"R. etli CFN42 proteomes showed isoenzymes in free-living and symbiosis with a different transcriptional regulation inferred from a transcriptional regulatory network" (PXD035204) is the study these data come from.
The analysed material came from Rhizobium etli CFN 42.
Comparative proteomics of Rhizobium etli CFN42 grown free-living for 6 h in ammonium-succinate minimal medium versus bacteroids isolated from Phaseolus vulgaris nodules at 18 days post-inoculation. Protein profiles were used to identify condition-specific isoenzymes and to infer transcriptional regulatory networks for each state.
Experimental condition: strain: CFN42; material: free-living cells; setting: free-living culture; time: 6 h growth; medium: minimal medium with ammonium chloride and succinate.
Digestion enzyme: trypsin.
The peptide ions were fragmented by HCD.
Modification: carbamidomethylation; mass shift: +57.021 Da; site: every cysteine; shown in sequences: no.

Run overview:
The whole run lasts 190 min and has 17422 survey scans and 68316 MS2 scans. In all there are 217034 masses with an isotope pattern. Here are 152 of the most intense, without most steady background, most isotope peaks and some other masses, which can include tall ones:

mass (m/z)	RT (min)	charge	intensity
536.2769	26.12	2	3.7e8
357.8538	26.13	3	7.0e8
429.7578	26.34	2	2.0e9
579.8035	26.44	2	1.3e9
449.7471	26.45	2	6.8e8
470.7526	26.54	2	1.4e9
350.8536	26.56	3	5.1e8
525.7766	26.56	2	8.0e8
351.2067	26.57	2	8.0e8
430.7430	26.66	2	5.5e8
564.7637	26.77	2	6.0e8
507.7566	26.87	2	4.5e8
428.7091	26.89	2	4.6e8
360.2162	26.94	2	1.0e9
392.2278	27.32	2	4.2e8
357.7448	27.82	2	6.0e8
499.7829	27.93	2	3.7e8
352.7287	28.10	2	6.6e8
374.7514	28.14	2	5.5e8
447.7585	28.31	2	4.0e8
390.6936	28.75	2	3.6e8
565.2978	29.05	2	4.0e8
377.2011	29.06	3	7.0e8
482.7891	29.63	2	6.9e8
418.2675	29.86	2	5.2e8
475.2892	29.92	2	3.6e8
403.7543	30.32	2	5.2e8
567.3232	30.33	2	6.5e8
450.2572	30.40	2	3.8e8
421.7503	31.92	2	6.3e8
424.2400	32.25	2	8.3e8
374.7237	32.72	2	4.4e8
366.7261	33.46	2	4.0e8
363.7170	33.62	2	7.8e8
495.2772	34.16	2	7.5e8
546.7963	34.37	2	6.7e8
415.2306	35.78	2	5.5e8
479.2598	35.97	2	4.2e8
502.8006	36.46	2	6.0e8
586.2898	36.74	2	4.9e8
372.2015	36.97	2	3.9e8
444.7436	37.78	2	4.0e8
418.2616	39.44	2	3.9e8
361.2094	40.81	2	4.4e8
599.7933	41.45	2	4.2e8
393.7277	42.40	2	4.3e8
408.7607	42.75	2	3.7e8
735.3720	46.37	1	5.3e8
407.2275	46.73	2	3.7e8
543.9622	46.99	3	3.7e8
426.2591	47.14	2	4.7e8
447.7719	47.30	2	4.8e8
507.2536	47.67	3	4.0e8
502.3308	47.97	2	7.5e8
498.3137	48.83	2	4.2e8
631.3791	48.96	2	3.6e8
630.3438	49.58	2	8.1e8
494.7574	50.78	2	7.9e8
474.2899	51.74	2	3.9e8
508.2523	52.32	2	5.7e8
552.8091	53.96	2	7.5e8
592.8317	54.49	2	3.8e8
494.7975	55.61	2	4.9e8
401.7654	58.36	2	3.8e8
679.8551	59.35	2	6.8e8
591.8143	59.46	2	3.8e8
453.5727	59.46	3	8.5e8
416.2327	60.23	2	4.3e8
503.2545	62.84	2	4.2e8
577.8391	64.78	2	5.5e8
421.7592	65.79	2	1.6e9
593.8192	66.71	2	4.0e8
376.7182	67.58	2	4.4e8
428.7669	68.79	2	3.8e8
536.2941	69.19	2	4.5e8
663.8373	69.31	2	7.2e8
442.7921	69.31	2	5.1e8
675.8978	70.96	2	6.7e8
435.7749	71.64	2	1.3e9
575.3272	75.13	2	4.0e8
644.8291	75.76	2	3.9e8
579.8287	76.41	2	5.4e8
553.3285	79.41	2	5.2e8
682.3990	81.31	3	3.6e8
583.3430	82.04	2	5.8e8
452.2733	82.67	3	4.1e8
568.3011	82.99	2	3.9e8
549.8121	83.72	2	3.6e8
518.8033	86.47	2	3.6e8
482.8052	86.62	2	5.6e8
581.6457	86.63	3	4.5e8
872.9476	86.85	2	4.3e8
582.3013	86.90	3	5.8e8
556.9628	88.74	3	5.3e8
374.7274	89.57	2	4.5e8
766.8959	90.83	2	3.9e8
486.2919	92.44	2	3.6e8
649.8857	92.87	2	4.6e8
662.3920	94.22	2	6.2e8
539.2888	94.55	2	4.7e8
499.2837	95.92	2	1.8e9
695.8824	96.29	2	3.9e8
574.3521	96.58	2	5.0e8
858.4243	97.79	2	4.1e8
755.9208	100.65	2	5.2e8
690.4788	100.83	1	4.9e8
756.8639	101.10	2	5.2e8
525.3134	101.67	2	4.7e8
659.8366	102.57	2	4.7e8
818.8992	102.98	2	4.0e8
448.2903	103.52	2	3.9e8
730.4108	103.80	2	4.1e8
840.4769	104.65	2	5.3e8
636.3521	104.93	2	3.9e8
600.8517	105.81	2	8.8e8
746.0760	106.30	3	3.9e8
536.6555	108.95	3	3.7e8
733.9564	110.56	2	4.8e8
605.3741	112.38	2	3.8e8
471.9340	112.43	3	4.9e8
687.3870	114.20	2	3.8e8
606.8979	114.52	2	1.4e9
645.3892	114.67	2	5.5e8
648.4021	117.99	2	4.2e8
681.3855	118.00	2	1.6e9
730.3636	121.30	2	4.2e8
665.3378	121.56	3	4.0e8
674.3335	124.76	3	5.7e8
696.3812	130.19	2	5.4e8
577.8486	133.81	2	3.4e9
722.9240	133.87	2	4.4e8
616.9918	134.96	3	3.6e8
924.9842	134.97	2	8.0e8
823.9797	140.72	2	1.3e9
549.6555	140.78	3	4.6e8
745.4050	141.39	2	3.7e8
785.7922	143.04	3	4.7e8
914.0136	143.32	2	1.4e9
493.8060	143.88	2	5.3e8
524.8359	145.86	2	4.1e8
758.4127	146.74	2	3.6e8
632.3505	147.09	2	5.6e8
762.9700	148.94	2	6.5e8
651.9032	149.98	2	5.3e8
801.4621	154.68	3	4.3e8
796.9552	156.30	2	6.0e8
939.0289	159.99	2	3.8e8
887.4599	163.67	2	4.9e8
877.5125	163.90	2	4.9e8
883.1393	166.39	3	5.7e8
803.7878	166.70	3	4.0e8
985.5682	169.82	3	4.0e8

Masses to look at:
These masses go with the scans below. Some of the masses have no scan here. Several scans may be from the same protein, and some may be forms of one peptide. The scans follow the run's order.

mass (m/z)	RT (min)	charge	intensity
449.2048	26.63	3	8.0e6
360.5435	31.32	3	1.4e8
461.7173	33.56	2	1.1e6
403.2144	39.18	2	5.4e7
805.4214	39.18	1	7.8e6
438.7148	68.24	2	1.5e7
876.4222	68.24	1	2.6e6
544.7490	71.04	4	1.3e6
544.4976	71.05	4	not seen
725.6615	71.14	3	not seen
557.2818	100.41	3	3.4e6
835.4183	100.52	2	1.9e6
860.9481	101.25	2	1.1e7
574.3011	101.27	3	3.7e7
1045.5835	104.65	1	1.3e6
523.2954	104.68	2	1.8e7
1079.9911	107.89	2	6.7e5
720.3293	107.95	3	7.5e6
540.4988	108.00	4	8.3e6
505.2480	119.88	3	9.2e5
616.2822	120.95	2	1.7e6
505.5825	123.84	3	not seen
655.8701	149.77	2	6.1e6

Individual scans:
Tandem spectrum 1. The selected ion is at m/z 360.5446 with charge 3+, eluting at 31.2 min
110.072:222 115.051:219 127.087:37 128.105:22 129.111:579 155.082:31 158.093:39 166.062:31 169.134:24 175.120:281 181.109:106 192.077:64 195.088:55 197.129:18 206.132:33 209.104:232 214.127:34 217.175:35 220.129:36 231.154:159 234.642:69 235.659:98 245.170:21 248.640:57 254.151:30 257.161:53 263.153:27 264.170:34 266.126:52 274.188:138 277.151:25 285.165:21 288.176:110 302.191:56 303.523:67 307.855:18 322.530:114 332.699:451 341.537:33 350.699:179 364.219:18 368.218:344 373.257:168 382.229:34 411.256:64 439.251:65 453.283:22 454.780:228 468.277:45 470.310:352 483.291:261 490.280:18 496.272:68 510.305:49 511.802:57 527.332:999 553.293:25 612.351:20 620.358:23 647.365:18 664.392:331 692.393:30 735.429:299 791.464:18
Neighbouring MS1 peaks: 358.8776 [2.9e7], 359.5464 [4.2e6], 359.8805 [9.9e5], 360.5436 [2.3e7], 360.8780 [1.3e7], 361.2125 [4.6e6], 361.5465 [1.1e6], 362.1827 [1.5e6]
Matched peaks: nothing assigned
Interpretation: no peptide assigned

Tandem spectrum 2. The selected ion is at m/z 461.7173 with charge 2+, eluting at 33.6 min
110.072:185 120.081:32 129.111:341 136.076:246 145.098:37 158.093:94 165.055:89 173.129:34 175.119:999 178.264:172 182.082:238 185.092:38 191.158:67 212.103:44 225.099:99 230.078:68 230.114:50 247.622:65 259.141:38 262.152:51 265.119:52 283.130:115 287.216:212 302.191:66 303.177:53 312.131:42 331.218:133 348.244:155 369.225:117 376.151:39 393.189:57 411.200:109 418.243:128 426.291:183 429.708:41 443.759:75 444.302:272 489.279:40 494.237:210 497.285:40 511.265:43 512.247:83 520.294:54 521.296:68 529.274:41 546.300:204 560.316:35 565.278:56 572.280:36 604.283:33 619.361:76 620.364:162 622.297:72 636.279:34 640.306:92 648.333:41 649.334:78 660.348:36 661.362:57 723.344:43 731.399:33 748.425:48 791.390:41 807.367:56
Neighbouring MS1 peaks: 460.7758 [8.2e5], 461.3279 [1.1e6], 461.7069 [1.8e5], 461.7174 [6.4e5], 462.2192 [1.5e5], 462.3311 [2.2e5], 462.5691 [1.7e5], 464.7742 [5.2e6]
Matched peaks: 182.082 y1 +Y, 283.130 y2 +T, 225.099 b2 +HS, 312.131 b3 +S, 411.200 b4 +V, 512.247 b5 +T, 640.306 b6 +Q, 265.119 y2-H2O, 393.189 b4-H2O, 494.237 b5-H2O, 247.622 b5-H2O(2+), 622.297 b6-H2O, 723.344 b7-H2O, 110.072 imm. H, 136.076 imm. Y
Interpretation: HSSVTQTY
Conf.: 99%
Protein: Alpha-mannosidase protein (RHE_PF00487, Q2JYF9)

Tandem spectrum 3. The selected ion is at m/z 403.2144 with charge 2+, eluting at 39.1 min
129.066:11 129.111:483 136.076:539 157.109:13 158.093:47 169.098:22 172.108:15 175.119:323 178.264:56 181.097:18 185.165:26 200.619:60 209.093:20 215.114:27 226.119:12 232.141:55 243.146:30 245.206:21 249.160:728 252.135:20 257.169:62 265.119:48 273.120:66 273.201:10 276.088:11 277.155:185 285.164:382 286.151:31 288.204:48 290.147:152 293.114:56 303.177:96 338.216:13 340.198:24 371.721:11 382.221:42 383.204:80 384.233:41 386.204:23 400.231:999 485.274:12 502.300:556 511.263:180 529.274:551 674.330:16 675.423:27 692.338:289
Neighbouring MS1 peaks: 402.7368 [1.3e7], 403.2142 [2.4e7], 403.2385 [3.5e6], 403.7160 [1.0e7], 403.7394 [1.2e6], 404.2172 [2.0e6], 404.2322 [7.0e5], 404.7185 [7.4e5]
Matched peaks: 175.119 y1 +R, 232.141 y2 +G, 303.177 y3 +A, 400.231 y4 +P, 200.619 y4(2+), 529.274 y5 +E, 692.338 y6 +Y, 277.155 b2 +LY, 157.109 y1-H2O, 158.093 y1-NH3, 215.114 y2-NH3, 286.151 y3-NH3, 382.221 y4-H2O, 383.204 y4-NH3, 511.263 y5-H2O, 674.330 y6-H2O, 249.160 a2, 129.066 int AG, 169.098 int PA, 226.119 int PAG, 265.119 int YE-CO, 293.114 int YE, 136.076 imm. Y
Interpretation: LYEPAGR
Conf.: 99%
Protein: Alpha-mannosidase protein (RHE_PF00487, Q2JYF9)

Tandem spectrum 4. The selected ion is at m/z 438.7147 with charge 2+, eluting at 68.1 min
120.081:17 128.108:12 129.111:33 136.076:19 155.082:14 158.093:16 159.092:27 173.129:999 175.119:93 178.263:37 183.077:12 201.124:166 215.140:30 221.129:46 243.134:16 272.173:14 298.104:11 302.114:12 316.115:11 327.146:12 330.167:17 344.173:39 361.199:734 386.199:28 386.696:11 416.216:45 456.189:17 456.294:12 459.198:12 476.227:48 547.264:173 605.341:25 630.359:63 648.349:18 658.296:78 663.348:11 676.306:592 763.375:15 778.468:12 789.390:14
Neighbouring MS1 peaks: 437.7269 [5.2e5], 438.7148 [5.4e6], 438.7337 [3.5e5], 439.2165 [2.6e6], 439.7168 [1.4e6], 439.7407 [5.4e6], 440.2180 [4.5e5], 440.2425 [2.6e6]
Matched peaks: 175.119 y1 +R, 361.199 y2 +W, 476.227 y3 +D, 547.264 y4 +A, 676.306 y5 +E, 789.390 y6 +L, 201.124 b2 +SL, 330.167 b3 +E, 158.093 y1-NH3, 344.173 y2-NH3, 459.198 y3-NH3, 658.296 y5-H2O, 173.129 a2, 215.140 int LE-CO, 243.134 int LE, 298.104 int EAD-H2O, 302.114 int DW, 316.115 int EAD, 159.092 imm. W
Interpretation: SLEADWR
Conf.: 99%
Protein: Alpha-mannosidase protein (RHE_PF00487, Q2JYF9)

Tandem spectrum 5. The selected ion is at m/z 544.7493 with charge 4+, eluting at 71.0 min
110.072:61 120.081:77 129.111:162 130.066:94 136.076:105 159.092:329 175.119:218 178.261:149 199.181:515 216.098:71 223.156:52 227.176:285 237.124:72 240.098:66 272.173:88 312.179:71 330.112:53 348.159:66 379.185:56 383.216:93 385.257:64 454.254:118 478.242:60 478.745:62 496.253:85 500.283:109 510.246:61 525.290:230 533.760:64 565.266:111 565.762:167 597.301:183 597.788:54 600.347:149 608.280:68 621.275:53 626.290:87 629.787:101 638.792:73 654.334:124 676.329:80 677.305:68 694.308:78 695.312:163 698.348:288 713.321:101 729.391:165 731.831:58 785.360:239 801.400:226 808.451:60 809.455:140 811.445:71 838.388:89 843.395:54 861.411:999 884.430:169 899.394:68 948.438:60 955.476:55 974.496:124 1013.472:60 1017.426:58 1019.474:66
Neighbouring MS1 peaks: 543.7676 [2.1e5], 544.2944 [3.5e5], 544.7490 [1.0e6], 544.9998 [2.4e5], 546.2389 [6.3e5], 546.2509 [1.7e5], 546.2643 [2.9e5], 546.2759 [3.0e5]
Matched peaks: 175.119 y1 +R, 312.179 y2 +H, 383.216 y3 +A, 454.254 y4 +A, 525.290 y5 +A, 654.334 y6 +E, 801.400 y7 +F, 948.438 y8 +M[+15.9949], 1019.474 y9 +A, 510.246 y9(2+), 638.792 y11(2+) +EQ, 731.831 y12(2+) +W, 626.290 b6, 713.321 b7 +S, 899.394 b8 +W, 955.476 y9-CH4SO, 478.242 y9-CH4SO(2+), 565.266 y10-H2O(2+), 565.762 y10-NH3(2+), 629.787 y11-H2O(2+), 608.280 b6-H2O, 695.312 b7-H2O, 348.159 b7-H2O(2+), 110.072 imm. H, 120.081 imm. F, 159.092 imm. W, 478.745 y9-CH4SO(2+)+i
Interpretation: ATHTNTSWEQAM[+15.9949]FEAAAHR with an M+1 precursor
Conf.: 99%
Protein: Alpha-mannosidase protein (RHE_PF00487, Q2JYF9)

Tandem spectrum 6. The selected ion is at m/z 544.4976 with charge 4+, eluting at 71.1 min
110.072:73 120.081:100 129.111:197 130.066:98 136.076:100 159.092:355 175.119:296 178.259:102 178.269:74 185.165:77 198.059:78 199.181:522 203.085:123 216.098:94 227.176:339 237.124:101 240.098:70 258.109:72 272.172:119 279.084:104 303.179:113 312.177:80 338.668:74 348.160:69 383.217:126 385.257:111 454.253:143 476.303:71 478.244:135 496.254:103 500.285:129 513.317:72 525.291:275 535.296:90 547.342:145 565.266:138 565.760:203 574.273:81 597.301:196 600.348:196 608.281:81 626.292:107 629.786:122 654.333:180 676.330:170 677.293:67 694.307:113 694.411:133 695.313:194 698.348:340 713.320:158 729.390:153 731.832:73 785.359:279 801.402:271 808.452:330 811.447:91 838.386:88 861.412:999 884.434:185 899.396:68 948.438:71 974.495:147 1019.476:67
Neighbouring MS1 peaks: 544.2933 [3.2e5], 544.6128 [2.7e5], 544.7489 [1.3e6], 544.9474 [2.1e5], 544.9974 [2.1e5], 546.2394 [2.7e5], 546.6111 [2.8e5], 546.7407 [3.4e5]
Matched peaks: 175.119 y1 +R, 312.177 y2 +H, 383.217 y3 +A, 454.253 y4 +A, 525.291 y5 +A, 654.333 y6 +E, 801.402 y7 +F, 948.438 y8 +M[+15.9949], 1019.476 y9 +A, 574.273 y10(2+) +Q, 731.832 y12(2+) +WE, 626.292 b6, 713.320 b7 +S, 899.396 b8 +W, 884.434 y8-CH4SO, 565.266 y10-H2O(2+), 565.760 y10-NH3(2+), 629.786 y11-H2O(2+), 608.281 b6-H2O, 695.313 b7-H2O, 348.160 b7-H2O(2+), 110.072 imm. H, 120.081 imm. F, 159.092 imm. W
Interpretation: ATHTNTSWEQAM[+15.9949]FEAAAHR
Conf.: 99%
Protein: Alpha-mannosidase protein (RHE_PF00487, Q2JYF9)
Probably mixed in: ILYTTGYTR, 2+, precursor 544.29. Ions: 227.176 b2, 496.254 y4, 597.301 y5, 698.348 y6, 861.412 y7, 974.495 y8

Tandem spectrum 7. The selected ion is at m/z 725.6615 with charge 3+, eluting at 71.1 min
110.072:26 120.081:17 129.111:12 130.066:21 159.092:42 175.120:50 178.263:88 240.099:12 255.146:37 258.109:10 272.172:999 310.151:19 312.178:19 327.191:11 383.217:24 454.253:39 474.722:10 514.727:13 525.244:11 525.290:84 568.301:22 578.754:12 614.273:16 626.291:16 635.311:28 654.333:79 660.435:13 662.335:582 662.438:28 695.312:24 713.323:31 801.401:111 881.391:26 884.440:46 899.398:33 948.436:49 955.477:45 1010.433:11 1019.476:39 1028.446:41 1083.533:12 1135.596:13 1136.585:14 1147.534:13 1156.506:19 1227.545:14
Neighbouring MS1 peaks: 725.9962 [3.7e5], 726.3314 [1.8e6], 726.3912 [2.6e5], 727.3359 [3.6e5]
The same neutral mass as scan 6, at another charge and at about the same time. The peaks in common include scan 6's y2, y3, y4, y5, y6, y7, y8 and y9.
Matched peaks: 175.120 y1 +R, 312.178 y2 +H, 383.217 y3 +A, 454.253 y4 +A, 525.290 y5 +A, 654.333 y6 +E, 801.401 y7 +F, 948.436 y8 +M[+15.9949], 474.722 y8(2+), 1019.476 y9 +A, 1147.534 y10 +Q, 310.151 b3 +ATH, 525.244 b5 +TN, 626.291 b6 +T, 713.323 b7 +S, 899.398 b8 +W, 1028.446 b9 +E, 514.727 b9(2+), 1156.506 b10 +Q, 578.754 b10(2+), 1227.545 b11 +A, 614.273 b11(2+), 884.440 y8-CH4SO, 955.477 y9-CH4SO, 1083.533 y10-CH4SO, 695.312 b7-H2O, 881.391 b8-H2O, 1010.433 b9-H2O, 110.072 imm. H, 120.081 imm. F, 159.092 imm. W
Interpretation: ATHTNTSWEQAM[+15.9949]FEAAAHR
Conf.: 99%
Protein: Alpha-mannosidase protein (RHE_PF00487, Q2JYF9)

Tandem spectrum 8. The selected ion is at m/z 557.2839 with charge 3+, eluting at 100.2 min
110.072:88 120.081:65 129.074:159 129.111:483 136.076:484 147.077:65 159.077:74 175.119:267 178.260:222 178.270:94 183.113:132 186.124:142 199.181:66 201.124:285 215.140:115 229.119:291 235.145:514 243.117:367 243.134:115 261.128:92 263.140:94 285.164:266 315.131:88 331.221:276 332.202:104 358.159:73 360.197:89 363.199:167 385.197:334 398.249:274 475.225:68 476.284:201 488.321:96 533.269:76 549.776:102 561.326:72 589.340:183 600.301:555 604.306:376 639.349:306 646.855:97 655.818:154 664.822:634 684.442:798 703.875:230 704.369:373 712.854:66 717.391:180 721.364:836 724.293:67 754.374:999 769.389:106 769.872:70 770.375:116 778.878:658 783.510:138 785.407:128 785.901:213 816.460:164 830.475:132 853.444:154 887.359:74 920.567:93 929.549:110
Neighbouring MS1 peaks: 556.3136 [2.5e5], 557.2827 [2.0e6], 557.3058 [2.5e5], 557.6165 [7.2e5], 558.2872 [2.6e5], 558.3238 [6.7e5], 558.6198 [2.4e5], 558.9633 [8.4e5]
Matched peaks: 175.119 y1 +R, 331.221 y2 +R, 769.389 y5 +WHD, 385.197 y5(2+), 549.776 y8(2+) +TID, 600.301 y9(2+) +T, 664.822 y10(2+) +E, 721.364 y11(2+) +I, 778.878 y12(2+) +D, 229.119 b2 +LD, 655.818 y10-H2O(2+), 712.854 y11-NH3(2+), 769.872 y12-H2O(2+), 201.124 a2, 358.159 int DIE, 110.072 imm. H, 770.375 y12-H2O(2+)+i
Interpretation: LDIETTIDWHDRR
Conf.: 99%
Protein: Alpha-mannosidase protein (RHE_PF00487, Q2JYF9)

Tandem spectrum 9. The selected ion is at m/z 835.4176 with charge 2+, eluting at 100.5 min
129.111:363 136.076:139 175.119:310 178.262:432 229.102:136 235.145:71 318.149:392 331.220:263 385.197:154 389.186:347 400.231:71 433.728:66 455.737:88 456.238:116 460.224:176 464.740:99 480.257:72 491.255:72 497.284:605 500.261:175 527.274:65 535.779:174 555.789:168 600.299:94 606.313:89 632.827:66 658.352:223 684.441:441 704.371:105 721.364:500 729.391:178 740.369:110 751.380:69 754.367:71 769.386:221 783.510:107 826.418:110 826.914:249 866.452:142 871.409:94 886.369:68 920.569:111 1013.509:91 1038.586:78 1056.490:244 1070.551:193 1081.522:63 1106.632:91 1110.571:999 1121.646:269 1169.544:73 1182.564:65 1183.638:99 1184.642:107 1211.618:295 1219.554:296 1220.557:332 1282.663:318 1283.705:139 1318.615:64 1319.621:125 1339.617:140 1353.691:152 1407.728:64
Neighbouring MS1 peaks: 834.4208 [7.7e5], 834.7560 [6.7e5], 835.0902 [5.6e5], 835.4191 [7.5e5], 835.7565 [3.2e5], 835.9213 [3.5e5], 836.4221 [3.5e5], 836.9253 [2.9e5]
Same neutral mass as scan 8, in a different charge state and at about the same time. The peaks in common include that scan's y1, y2, y5, y9(2+) and y11(2+).
Matched peaks: 175.119 y1 +R, 331.220 y2 +R, 769.386 y5 +WHD, 600.299 y9(2+), 721.364 y11(2+) +IE, 1339.617 b11, 751.380 y5-H2O, 1081.522 y8-NH3, 1182.564 y9-NH3, 826.418 precursor-H2O(2+), 826.914 precursor-NH3(2+)
Interpretation: LDIETTIDWHDRR
Conf.: 90%
Protein: Alpha-mannosidase protein (RHE_PF00487, Q2JYF9)

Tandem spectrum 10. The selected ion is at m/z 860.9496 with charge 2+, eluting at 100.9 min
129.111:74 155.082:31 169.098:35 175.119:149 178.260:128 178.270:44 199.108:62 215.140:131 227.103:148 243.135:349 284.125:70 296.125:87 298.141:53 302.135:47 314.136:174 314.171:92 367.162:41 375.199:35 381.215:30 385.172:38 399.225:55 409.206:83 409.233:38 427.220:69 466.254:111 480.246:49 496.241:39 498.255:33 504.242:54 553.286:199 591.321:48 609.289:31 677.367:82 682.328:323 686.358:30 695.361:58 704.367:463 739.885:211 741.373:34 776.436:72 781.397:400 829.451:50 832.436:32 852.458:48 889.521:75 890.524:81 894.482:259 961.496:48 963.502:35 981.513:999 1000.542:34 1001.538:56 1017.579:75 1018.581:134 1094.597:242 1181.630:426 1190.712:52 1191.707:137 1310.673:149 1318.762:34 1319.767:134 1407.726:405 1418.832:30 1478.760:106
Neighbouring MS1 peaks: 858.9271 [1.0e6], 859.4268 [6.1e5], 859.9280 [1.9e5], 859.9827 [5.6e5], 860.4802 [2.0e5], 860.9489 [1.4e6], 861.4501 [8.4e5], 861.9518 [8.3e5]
Matched peaks: 175.119 y1 +R, 409.233 y3 +PH, 466.254 y4 +G, 553.286 y5 +S, 682.328 y6 +E, 781.397 y7 +V, 894.482 y8 +L, 981.513 y9 +S, 1094.597 y10 +I, 1181.630 y11 +S, 591.321 y11(2+), 1310.673 y12 +E, 1407.726 y13 +P, 704.367 y13(2+), 1478.760 y14 +A, 739.885 y14(2+), 243.135 b2 +LE, 314.171 b3 +A, 963.502 y9-H2O, 695.361 y13-H2O(2+), 609.289 b6-H2O, 215.140 a2, 155.082 int GP, 169.098 int AP, 199.108 int PE-CO, 227.103 int PE, 296.125 int PES-H2O, 298.141 int EAP, 314.136 int PES, 385.172 int APES, 427.220 int PESI
Interpretation: LEAPESISLVESGPHR
Conf.: 99%
Protein: Alpha-mannosidase protein (RHE_PF00487, Q2JYF9)

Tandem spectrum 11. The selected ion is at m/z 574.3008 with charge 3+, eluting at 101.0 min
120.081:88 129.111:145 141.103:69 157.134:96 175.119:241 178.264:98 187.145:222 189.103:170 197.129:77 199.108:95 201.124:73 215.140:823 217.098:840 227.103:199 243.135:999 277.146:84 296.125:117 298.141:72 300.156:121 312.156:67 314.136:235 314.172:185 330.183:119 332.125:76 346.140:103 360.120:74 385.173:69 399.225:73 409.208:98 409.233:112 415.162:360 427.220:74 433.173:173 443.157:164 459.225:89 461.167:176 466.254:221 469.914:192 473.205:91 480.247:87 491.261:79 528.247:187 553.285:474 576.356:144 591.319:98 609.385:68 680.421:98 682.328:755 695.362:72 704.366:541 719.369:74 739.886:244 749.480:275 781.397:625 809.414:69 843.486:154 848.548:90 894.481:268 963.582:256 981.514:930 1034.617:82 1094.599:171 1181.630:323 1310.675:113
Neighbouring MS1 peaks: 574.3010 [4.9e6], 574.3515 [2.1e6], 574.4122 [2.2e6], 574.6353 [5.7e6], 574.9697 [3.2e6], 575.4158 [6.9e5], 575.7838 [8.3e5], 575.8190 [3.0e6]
The same neutral mass as scan 10, in a different charge state and at about the same time. Recurring here: that scan's y8, y9, y10, y11, y11(2+), y12, y13(2+) and y14(2+).
Matched peaks: 175.119 y1 +R, 409.233 y3 +PH, 466.254 y4 +G, 553.285 y5 +S, 277.146 y5(2+), 682.328 y6 +E, 781.397 y7 +V, 894.481 y8 +L, 981.514 y9 +S, 491.261 y9(2+), 1094.599 y10 +I, 1181.630 y11 +S, 591.319 y11(2+), 1310.675 y12 +E, 704.366 y13(2+) +P, 469.914 y13(3+), 739.886 y14(2+) +A, 243.135 b2 +LE, 314.172 b3 +A, 695.362 y13-H2O(2+), 215.140 a2, 199.108 int PE-CO, 201.124 int SI, 227.103 int PE, 296.125 int PES-H2O, 298.141 int EAP, 314.136 int PES, 385.173 int APES, 427.220 int PESI
Interpretation: LEAPESISLVESGPHR
Conf.: 99%
Protein: Alpha-mannosidase protein (RHE_PF00487, Q2JYF9)

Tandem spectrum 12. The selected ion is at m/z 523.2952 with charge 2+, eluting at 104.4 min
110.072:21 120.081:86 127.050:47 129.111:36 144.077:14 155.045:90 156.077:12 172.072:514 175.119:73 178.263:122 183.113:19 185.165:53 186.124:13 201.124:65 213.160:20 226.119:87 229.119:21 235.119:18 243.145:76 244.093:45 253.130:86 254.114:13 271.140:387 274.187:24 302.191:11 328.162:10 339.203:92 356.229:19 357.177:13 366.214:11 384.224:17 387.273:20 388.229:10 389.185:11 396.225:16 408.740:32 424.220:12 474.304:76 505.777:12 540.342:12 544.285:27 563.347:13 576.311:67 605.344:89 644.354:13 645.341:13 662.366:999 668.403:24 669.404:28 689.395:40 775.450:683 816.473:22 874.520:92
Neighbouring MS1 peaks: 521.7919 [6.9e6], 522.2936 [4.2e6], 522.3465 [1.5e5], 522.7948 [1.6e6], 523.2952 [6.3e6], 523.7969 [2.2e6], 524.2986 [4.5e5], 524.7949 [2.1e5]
Matched peaks: 175.119 y1 +R, 274.187 y2 +V, 387.273 y3 +L, 474.304 y4 +S, 605.344 y5 +M, 662.366 y6 +G, 775.450 y7 +I, 388.229 y7(2+), 874.520 y8 +V, 172.072 b2 +GN, 271.140 b3 +V, 384.224 b4 +I, 644.354 y6-H2O, 645.341 y6-NH3, 155.045 b2-NH3, 253.130 b3-H2O, 254.114 b3-NH3, 366.214 b4-H2O, 424.220 b5-NH3, 144.077 a2, 243.145 a3, 356.229 a4, 183.113 int SL-H2O, 185.165 int VI-CO, 201.124 int SL, 213.160 int VI, 389.185 int IGMS
Interpretation: GNVIGMSLVR
Conf.: 99%
Protein: Alpha-mannosidase protein (RHE_PF00487, Q2JYF9)

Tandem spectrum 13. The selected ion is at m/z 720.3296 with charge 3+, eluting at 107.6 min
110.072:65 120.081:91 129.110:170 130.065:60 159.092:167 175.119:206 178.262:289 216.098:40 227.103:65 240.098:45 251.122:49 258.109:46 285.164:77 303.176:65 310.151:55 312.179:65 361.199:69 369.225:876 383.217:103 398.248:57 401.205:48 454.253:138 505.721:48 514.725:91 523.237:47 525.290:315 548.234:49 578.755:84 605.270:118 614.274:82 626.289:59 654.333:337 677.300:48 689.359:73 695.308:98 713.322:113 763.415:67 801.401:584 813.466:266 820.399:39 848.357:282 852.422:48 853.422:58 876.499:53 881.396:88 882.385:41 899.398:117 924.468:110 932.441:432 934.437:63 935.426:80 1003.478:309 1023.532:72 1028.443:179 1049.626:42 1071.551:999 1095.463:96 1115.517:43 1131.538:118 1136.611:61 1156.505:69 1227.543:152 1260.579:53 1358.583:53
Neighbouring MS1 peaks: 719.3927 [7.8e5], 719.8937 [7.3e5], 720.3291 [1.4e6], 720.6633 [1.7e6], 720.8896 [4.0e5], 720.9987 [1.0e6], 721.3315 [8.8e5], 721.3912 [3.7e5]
Against scan 6, this peptide measures about 15.99 Da lighter. Recurring here: that scan's b8, y1, y2, y3, y4, y5, y6 and y7. Moved by the same mass: that scan's y8 to 932.441, y9 to 1003.478.
Matched peaks: 175.119 y1 +R, 312.179 y2 +H, 383.217 y3 +A, 454.253 y4 +A, 525.290 y5 +A, 654.333 y6 +E, 801.401 y7 +F, 401.205 y7(2+), 932.441 y8 +M, 1003.478 y9 +A, 1131.538 y10 +Q, 1260.579 y11 +E, 310.151 b3 +ATH, 626.289 b6 +TNT, 713.322 b7 +S, 899.398 b8 +W, 1028.443 b9 +E, 514.725 b9(2+), 1156.505 b10 +Q, 578.755 b10(2+), 1227.543 b11 +A, 614.274 b11(2+), 1358.583 b12 +M, 695.308 b7-H2O, 881.396 b8-H2O, 505.721 b9-H2O(2+), 605.270 b11-H2O(2+), 216.098 int TN, 240.098 int EQ-H2O, 258.109 int EQ, 110.072 imm. H, 120.081 imm. F, 159.092 imm. W
Interpretation: ATHTNTSWEQAMFEAAAHR
Conf.: 99%
Protein: Alpha-mannosidase protein (RHE_PF00487, Q2JYF9)

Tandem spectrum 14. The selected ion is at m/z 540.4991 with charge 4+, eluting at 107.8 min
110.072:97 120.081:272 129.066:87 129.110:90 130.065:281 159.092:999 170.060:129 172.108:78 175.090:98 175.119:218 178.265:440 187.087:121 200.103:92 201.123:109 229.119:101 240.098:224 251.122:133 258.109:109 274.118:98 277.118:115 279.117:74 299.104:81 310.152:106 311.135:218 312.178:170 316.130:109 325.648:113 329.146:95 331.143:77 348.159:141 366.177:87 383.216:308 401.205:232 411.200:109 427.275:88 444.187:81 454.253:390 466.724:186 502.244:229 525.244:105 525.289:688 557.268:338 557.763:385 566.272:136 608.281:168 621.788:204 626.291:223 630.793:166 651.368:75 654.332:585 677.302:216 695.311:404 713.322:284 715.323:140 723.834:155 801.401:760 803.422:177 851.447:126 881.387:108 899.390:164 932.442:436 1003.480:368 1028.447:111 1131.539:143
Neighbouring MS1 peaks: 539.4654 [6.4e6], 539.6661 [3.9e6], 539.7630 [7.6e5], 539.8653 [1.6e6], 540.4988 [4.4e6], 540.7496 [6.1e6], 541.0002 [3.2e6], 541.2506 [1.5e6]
The same neutral mass as scan 13, in a different charge state and at about the same time. The peaks in common include that scan's y4, y5, y6, y7, y7(2+), y8, y9 and y10.
Matched peaks: 175.119 y1 +R, 312.178 y2 +H, 383.216 y3 +A, 454.253 y4 +A, 525.289 y5 +A, 654.332 y6 +E, 801.401 y7 +F, 401.205 y7(2+), 932.442 y8 +M, 466.724 y8(2+), 1003.480 y9 +A, 502.244 y9(2+), 1131.539 y10 +Q, 566.272 y10(2+), 630.793 y11(2+) +E, 723.834 y12(2+) +W, 310.152 b3 +ATH, 411.200 b4 +T, 525.244 b5 +N, 626.291 b6 +T, 713.322 b7 +S, 1028.447 b9 +WE, 557.268 y10-H2O(2+), 557.763 y10-NH3(2+), 621.788 y11-H2O(2+), 715.323 y12-NH3(2+), 608.281 b6-H2O, 695.311 b7-H2O, 348.159 b7-H2O(2+), 881.387 b8-H2O, 172.108 int QA-CO, 200.103 int QA, 240.098 int EQ-H2O, 251.122 int MF-CO, 258.109 int EQ, 274.118 int SW, 277.118 int FE, 279.117 int MF, 311.135 int EQA-H2O, 316.130 int WE, 329.146 int EQA, 331.143 int QAM, 444.187 int WEQ, 110.072 imm. H, 120.081 imm. F, 159.092 imm. W
Interpretation: ATHTNTSWEQAMFEAAAHR
Conf.: 99%
Protein: Alpha-mannosidase protein (RHE_PF00487, Q2JYF9)

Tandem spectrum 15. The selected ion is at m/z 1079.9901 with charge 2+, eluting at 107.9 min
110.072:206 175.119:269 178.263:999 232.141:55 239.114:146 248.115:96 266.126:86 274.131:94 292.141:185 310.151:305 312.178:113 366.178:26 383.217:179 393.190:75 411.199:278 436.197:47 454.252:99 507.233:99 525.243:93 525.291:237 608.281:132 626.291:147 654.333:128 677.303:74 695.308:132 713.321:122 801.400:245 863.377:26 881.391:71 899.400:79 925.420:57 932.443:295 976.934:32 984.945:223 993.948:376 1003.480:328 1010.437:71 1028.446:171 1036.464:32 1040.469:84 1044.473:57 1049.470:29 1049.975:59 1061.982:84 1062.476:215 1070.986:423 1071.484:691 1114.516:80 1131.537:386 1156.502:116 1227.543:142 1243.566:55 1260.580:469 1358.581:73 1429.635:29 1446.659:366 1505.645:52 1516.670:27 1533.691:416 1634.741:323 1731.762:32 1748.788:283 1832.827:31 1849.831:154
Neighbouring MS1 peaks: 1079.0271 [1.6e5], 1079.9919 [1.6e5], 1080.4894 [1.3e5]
The same neutral mass as scan 13, at another charge and at about the same time. Shared peaks include that scan's y4, y5, y6, y7, y8, y9, y10 and y11.
Matched peaks: 175.119 y1 +R, 312.178 y2 +H, 383.217 y3 +A, 454.252 y4 +A, 525.291 y5 +A, 654.333 y6 +E, 801.400 y7 +F, 932.443 y8 +M, 1003.480 y9 +A, 1131.537 y10 +Q, 1260.580 y11 +E, 1446.659 y12 +W, 1533.691 y13 +S, 1634.741 y14 +T, 1748.788 y15 +N, 1849.831 y16 +T, 925.420 y16(2+), 993.948 y17(2+) +H, 1044.473 y18(2+) +T, 310.151 b3 +ATH, 411.199 b4 +T, 525.243 b5 +N, 626.291 b6 +T, 713.321 b7 +S, 899.400 b8 +W, 1028.446 b9 +E, 1156.502 b10 +Q, 1227.543 b11 +A, 1358.581 b12 +M, 1505.645 b13 +F, 1114.516 y10-NH3, 1429.635 y12-NH3, 1516.670 y13-NH3, 1731.762 y15-NH3, 984.945 y17-H2O(2+), 292.141 b3-H2O, 393.190 b4-H2O, 507.233 b5-H2O, 608.281 b6-H2O, 695.308 b7-H2O, 881.391 b8-H2O, 1010.437 b9-H2O, 1070.986 precursor-H2O(2+), 1071.484 precursor-NH3(2+), 239.114 int TH, 110.072 imm. H
Interpretation: ATHTNTSWEQAMFEAAAHR
Conf.: 99%
Protein: Alpha-mannosidase protein (RHE_PF00487, Q2JYF9)

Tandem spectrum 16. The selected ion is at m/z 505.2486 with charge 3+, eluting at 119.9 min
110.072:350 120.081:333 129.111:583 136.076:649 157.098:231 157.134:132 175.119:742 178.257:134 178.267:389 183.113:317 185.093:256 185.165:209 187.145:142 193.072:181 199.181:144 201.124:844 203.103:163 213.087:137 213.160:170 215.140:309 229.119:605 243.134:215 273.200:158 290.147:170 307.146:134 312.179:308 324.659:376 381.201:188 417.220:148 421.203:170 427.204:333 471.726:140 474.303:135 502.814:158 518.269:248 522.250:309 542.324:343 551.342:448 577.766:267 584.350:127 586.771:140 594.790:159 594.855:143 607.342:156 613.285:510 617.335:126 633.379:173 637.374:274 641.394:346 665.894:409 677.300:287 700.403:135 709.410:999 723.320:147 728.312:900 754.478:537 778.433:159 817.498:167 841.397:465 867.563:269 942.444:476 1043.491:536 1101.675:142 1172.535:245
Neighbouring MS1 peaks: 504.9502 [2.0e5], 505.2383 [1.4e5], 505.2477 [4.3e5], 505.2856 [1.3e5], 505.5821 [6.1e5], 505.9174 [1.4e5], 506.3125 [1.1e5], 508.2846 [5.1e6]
Against scan 9, this peptide measures about 156.10 Da lighter. The peaks in common include that scan's y1. Shifted by that mass, divided by the ion's charge: that scan's y5 to 613.285 (y4 here), y9(2+) to 522.250 (y8(2+) here).
Matched peaks: 175.119 y1 +R, 290.147 y2 +D, 427.204 y3 +H, 613.285 y4 +W, 307.146 y4(2+), 728.312 y5 +D, 841.397 y6 +I, 421.203 y6(2+), 942.444 y7 +T, 471.726 y7(2+), 1043.491 y8 +T, 522.250 y8(2+), 1172.535 y9 +E, 586.771 y9(2+), 229.119 b2 +LD, 577.766 y9-H2O(2+), 201.124 a2, 110.072 imm. H
Interpretation: LDIETTIDWHDR
Conf.: 99%
Protein: Alpha-mannosidase protein (RHE_PF00487, Q2JYF9)

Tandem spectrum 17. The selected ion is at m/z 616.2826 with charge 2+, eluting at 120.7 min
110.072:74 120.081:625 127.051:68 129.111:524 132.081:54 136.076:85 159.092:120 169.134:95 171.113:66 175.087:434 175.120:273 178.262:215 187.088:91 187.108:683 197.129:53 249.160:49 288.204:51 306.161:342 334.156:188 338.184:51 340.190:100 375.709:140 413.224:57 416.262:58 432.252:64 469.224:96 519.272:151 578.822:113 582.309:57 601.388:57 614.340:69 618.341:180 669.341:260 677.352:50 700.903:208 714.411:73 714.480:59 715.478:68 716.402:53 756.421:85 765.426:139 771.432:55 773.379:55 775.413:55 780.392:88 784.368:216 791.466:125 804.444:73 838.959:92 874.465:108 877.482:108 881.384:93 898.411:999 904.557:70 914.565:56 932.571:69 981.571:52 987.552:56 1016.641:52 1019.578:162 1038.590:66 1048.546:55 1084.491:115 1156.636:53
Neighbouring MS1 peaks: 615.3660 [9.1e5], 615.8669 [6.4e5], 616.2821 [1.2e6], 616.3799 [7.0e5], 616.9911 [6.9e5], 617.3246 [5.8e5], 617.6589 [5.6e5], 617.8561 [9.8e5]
Matched peaks: 175.120 y1 +R, 338.184 y2 +Y, 469.224 y3 +M, 582.309 y4 +I, 669.341 y5 +S, 784.368 y6 +D, 898.411 y7 +N, 1084.491 y8 +W, 334.156 b2 +FW, 881.384 y7-NH3, 306.161 a2, 120.081 imm. F, 136.076 imm. Y, 159.092 imm. W
Interpretation: FWNDSIMYR
Conf.: 99%
Protein: Probable transcriptional regulator protein, MarR family (RHE_CH01506, Q2KA27)

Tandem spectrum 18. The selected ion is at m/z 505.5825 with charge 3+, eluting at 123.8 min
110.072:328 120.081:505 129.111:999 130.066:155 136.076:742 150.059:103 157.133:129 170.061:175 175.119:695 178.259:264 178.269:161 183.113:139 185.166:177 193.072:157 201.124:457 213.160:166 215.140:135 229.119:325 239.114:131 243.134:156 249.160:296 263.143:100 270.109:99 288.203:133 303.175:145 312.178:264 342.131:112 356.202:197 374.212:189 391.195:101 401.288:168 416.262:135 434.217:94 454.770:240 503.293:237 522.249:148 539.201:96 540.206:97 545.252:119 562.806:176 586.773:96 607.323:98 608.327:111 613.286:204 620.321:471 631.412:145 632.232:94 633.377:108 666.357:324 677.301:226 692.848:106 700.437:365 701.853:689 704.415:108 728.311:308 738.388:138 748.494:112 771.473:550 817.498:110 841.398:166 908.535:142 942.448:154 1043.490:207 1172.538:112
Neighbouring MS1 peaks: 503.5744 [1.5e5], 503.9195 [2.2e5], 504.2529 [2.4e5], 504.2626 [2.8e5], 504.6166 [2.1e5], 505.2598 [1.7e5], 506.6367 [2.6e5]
Matched peaks: 175.119 y1 +R, 613.286 y4 +WHD, 728.311 y5 +D, 841.398 y6 +I, 942.448 y7 +T, 1043.490 y8 +T, 522.249 y8(2+), 1172.538 y9 +E, 586.773 y9(2+), 229.119 b2 +LD, 201.124 a2, 110.072 imm. H
Interpretation: LDIETTIDWHDR with an M+1 precursor
Conf.: 99%
Protein: Alpha-mannosidase protein (RHE_PF00487, Q2JYF9)

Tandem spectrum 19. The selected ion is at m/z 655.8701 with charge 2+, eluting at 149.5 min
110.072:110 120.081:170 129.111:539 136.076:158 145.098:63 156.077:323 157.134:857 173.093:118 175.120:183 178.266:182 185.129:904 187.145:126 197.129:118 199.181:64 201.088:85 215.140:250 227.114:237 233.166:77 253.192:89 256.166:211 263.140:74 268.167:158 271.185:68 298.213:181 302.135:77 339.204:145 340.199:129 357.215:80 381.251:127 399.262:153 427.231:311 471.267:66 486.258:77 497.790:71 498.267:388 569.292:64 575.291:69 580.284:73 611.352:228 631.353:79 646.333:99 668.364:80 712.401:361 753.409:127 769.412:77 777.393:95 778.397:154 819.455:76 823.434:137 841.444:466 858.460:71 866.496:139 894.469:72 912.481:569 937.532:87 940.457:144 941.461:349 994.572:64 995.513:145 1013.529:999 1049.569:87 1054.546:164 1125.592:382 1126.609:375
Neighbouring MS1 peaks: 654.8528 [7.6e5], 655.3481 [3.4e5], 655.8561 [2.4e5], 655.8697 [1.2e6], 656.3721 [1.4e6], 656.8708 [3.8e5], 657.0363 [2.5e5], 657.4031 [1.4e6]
Matched peaks: 156.077 y1 +H, 227.114 y2 +A, 340.199 y3 +L, 427.231 y4 +S, 498.267 y5 +A, 611.352 y6 +L, 712.401 y7 +T, 841.444 y8 +E, 912.481 y9 +A, 1013.529 y10 +T, 1126.609 y11 +I, 185.129 b2 +AL, 298.213 b3 +I, 399.262 b4 +T, 823.434 y8-H2O, 894.469 y9-H2O, 995.513 y10-H2O, 381.251 b4-H2O, 866.496 b9-H2O, 157.134 a2, 145.098 int TA-CO, 173.093 int TA, 187.145 int IT-CO, 197.129 int IT-H2O, 201.088 int AE, 215.140 int IT, 302.135 int TAE, 110.072 imm. H
Interpretation: ALITAETLASLAH
Conf.: 65%
Not ruled out: ALITAETIASLAH (35%)
Protein: Alpha-mannosidase protein (RHE_PF00487, Q2JYF9)

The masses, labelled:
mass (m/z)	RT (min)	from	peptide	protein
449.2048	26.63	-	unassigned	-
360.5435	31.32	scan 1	unassigned	-
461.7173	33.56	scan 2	HSSVTQTY	Alpha-mannosidase protein (Q2JYF9)
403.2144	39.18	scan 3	LYEPAGR	Alpha-mannosidase protein (Q2JYF9)
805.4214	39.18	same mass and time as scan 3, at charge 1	LYEPAGR	Alpha-mannosidase protein (Q2JYF9)
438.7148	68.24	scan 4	SLEADWR	Alpha-mannosidase protein (Q2JYF9)
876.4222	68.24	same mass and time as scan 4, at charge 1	SLEADWR	Alpha-mannosidase protein (Q2JYF9)
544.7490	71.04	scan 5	ATHTNTSWEQAM[+15.9949]FEAAAHR with an M+1 precursor	Alpha-mannosidase protein (Q2JYF9)
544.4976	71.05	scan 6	ATHTNTSWEQAM[+15.9949]FEAAAHR	Alpha-mannosidase protein (Q2JYF9)
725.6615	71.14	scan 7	ATHTNTSWEQAM[+15.9949]FEAAAHR	Alpha-mannosidase protein (Q2JYF9)
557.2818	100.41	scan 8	LDIETTIDWHDRR	Alpha-mannosidase protein (Q2JYF9)
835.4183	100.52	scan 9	LDIETTIDWHDRR	Alpha-mannosidase protein (Q2JYF9)
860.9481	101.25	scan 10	LEAPESISLVESGPHR	Alpha-mannosidase protein (Q2JYF9)
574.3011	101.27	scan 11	LEAPESISLVESGPHR	Alpha-mannosidase protein (Q2JYF9)
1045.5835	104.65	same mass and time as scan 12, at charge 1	GNVIGMSLVR	Alpha-mannosidase protein (Q2JYF9)
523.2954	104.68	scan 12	GNVIGMSLVR	Alpha-mannosidase protein (Q2JYF9)
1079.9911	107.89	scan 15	ATHTNTSWEQAMFEAAAHR	Alpha-mannosidase protein (Q2JYF9)
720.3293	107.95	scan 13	ATHTNTSWEQAMFEAAAHR	Alpha-mannosidase protein (Q2JYF9)
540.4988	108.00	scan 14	ATHTNTSWEQAMFEAAAHR	Alpha-mannosidase protein (Q2JYF9)
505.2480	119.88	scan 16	LDIETTIDWHDR	Alpha-mannosidase protein (Q2JYF9)
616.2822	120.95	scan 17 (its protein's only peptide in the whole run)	FWNDSIMYR	Probable transcriptional regulator protein, MarR family (Q2KA27) (rests on one peptide)
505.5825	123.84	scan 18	LDIETTIDWHDR with an M+1 precursor	Alpha-mannosidase protein (Q2JYF9)
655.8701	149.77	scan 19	ALITAETLASLAH (I or L uncertain)	Alpha-mannosidase protein (Q2JYF9)

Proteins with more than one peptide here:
- Scans 2, 3, 4, 5, 6, 7, 8, 9, 10, 11, 12, 13, 14, 15, 16, 18 and 19: 9 peptides of Alpha-mannosidase protein (RHE_PF00487, Q2JYF9). These scans cover residues 485-497, 506-512, 686-701, 712-719, 728-740, 768-786, 811-820 and 904-910 of its 956 residues.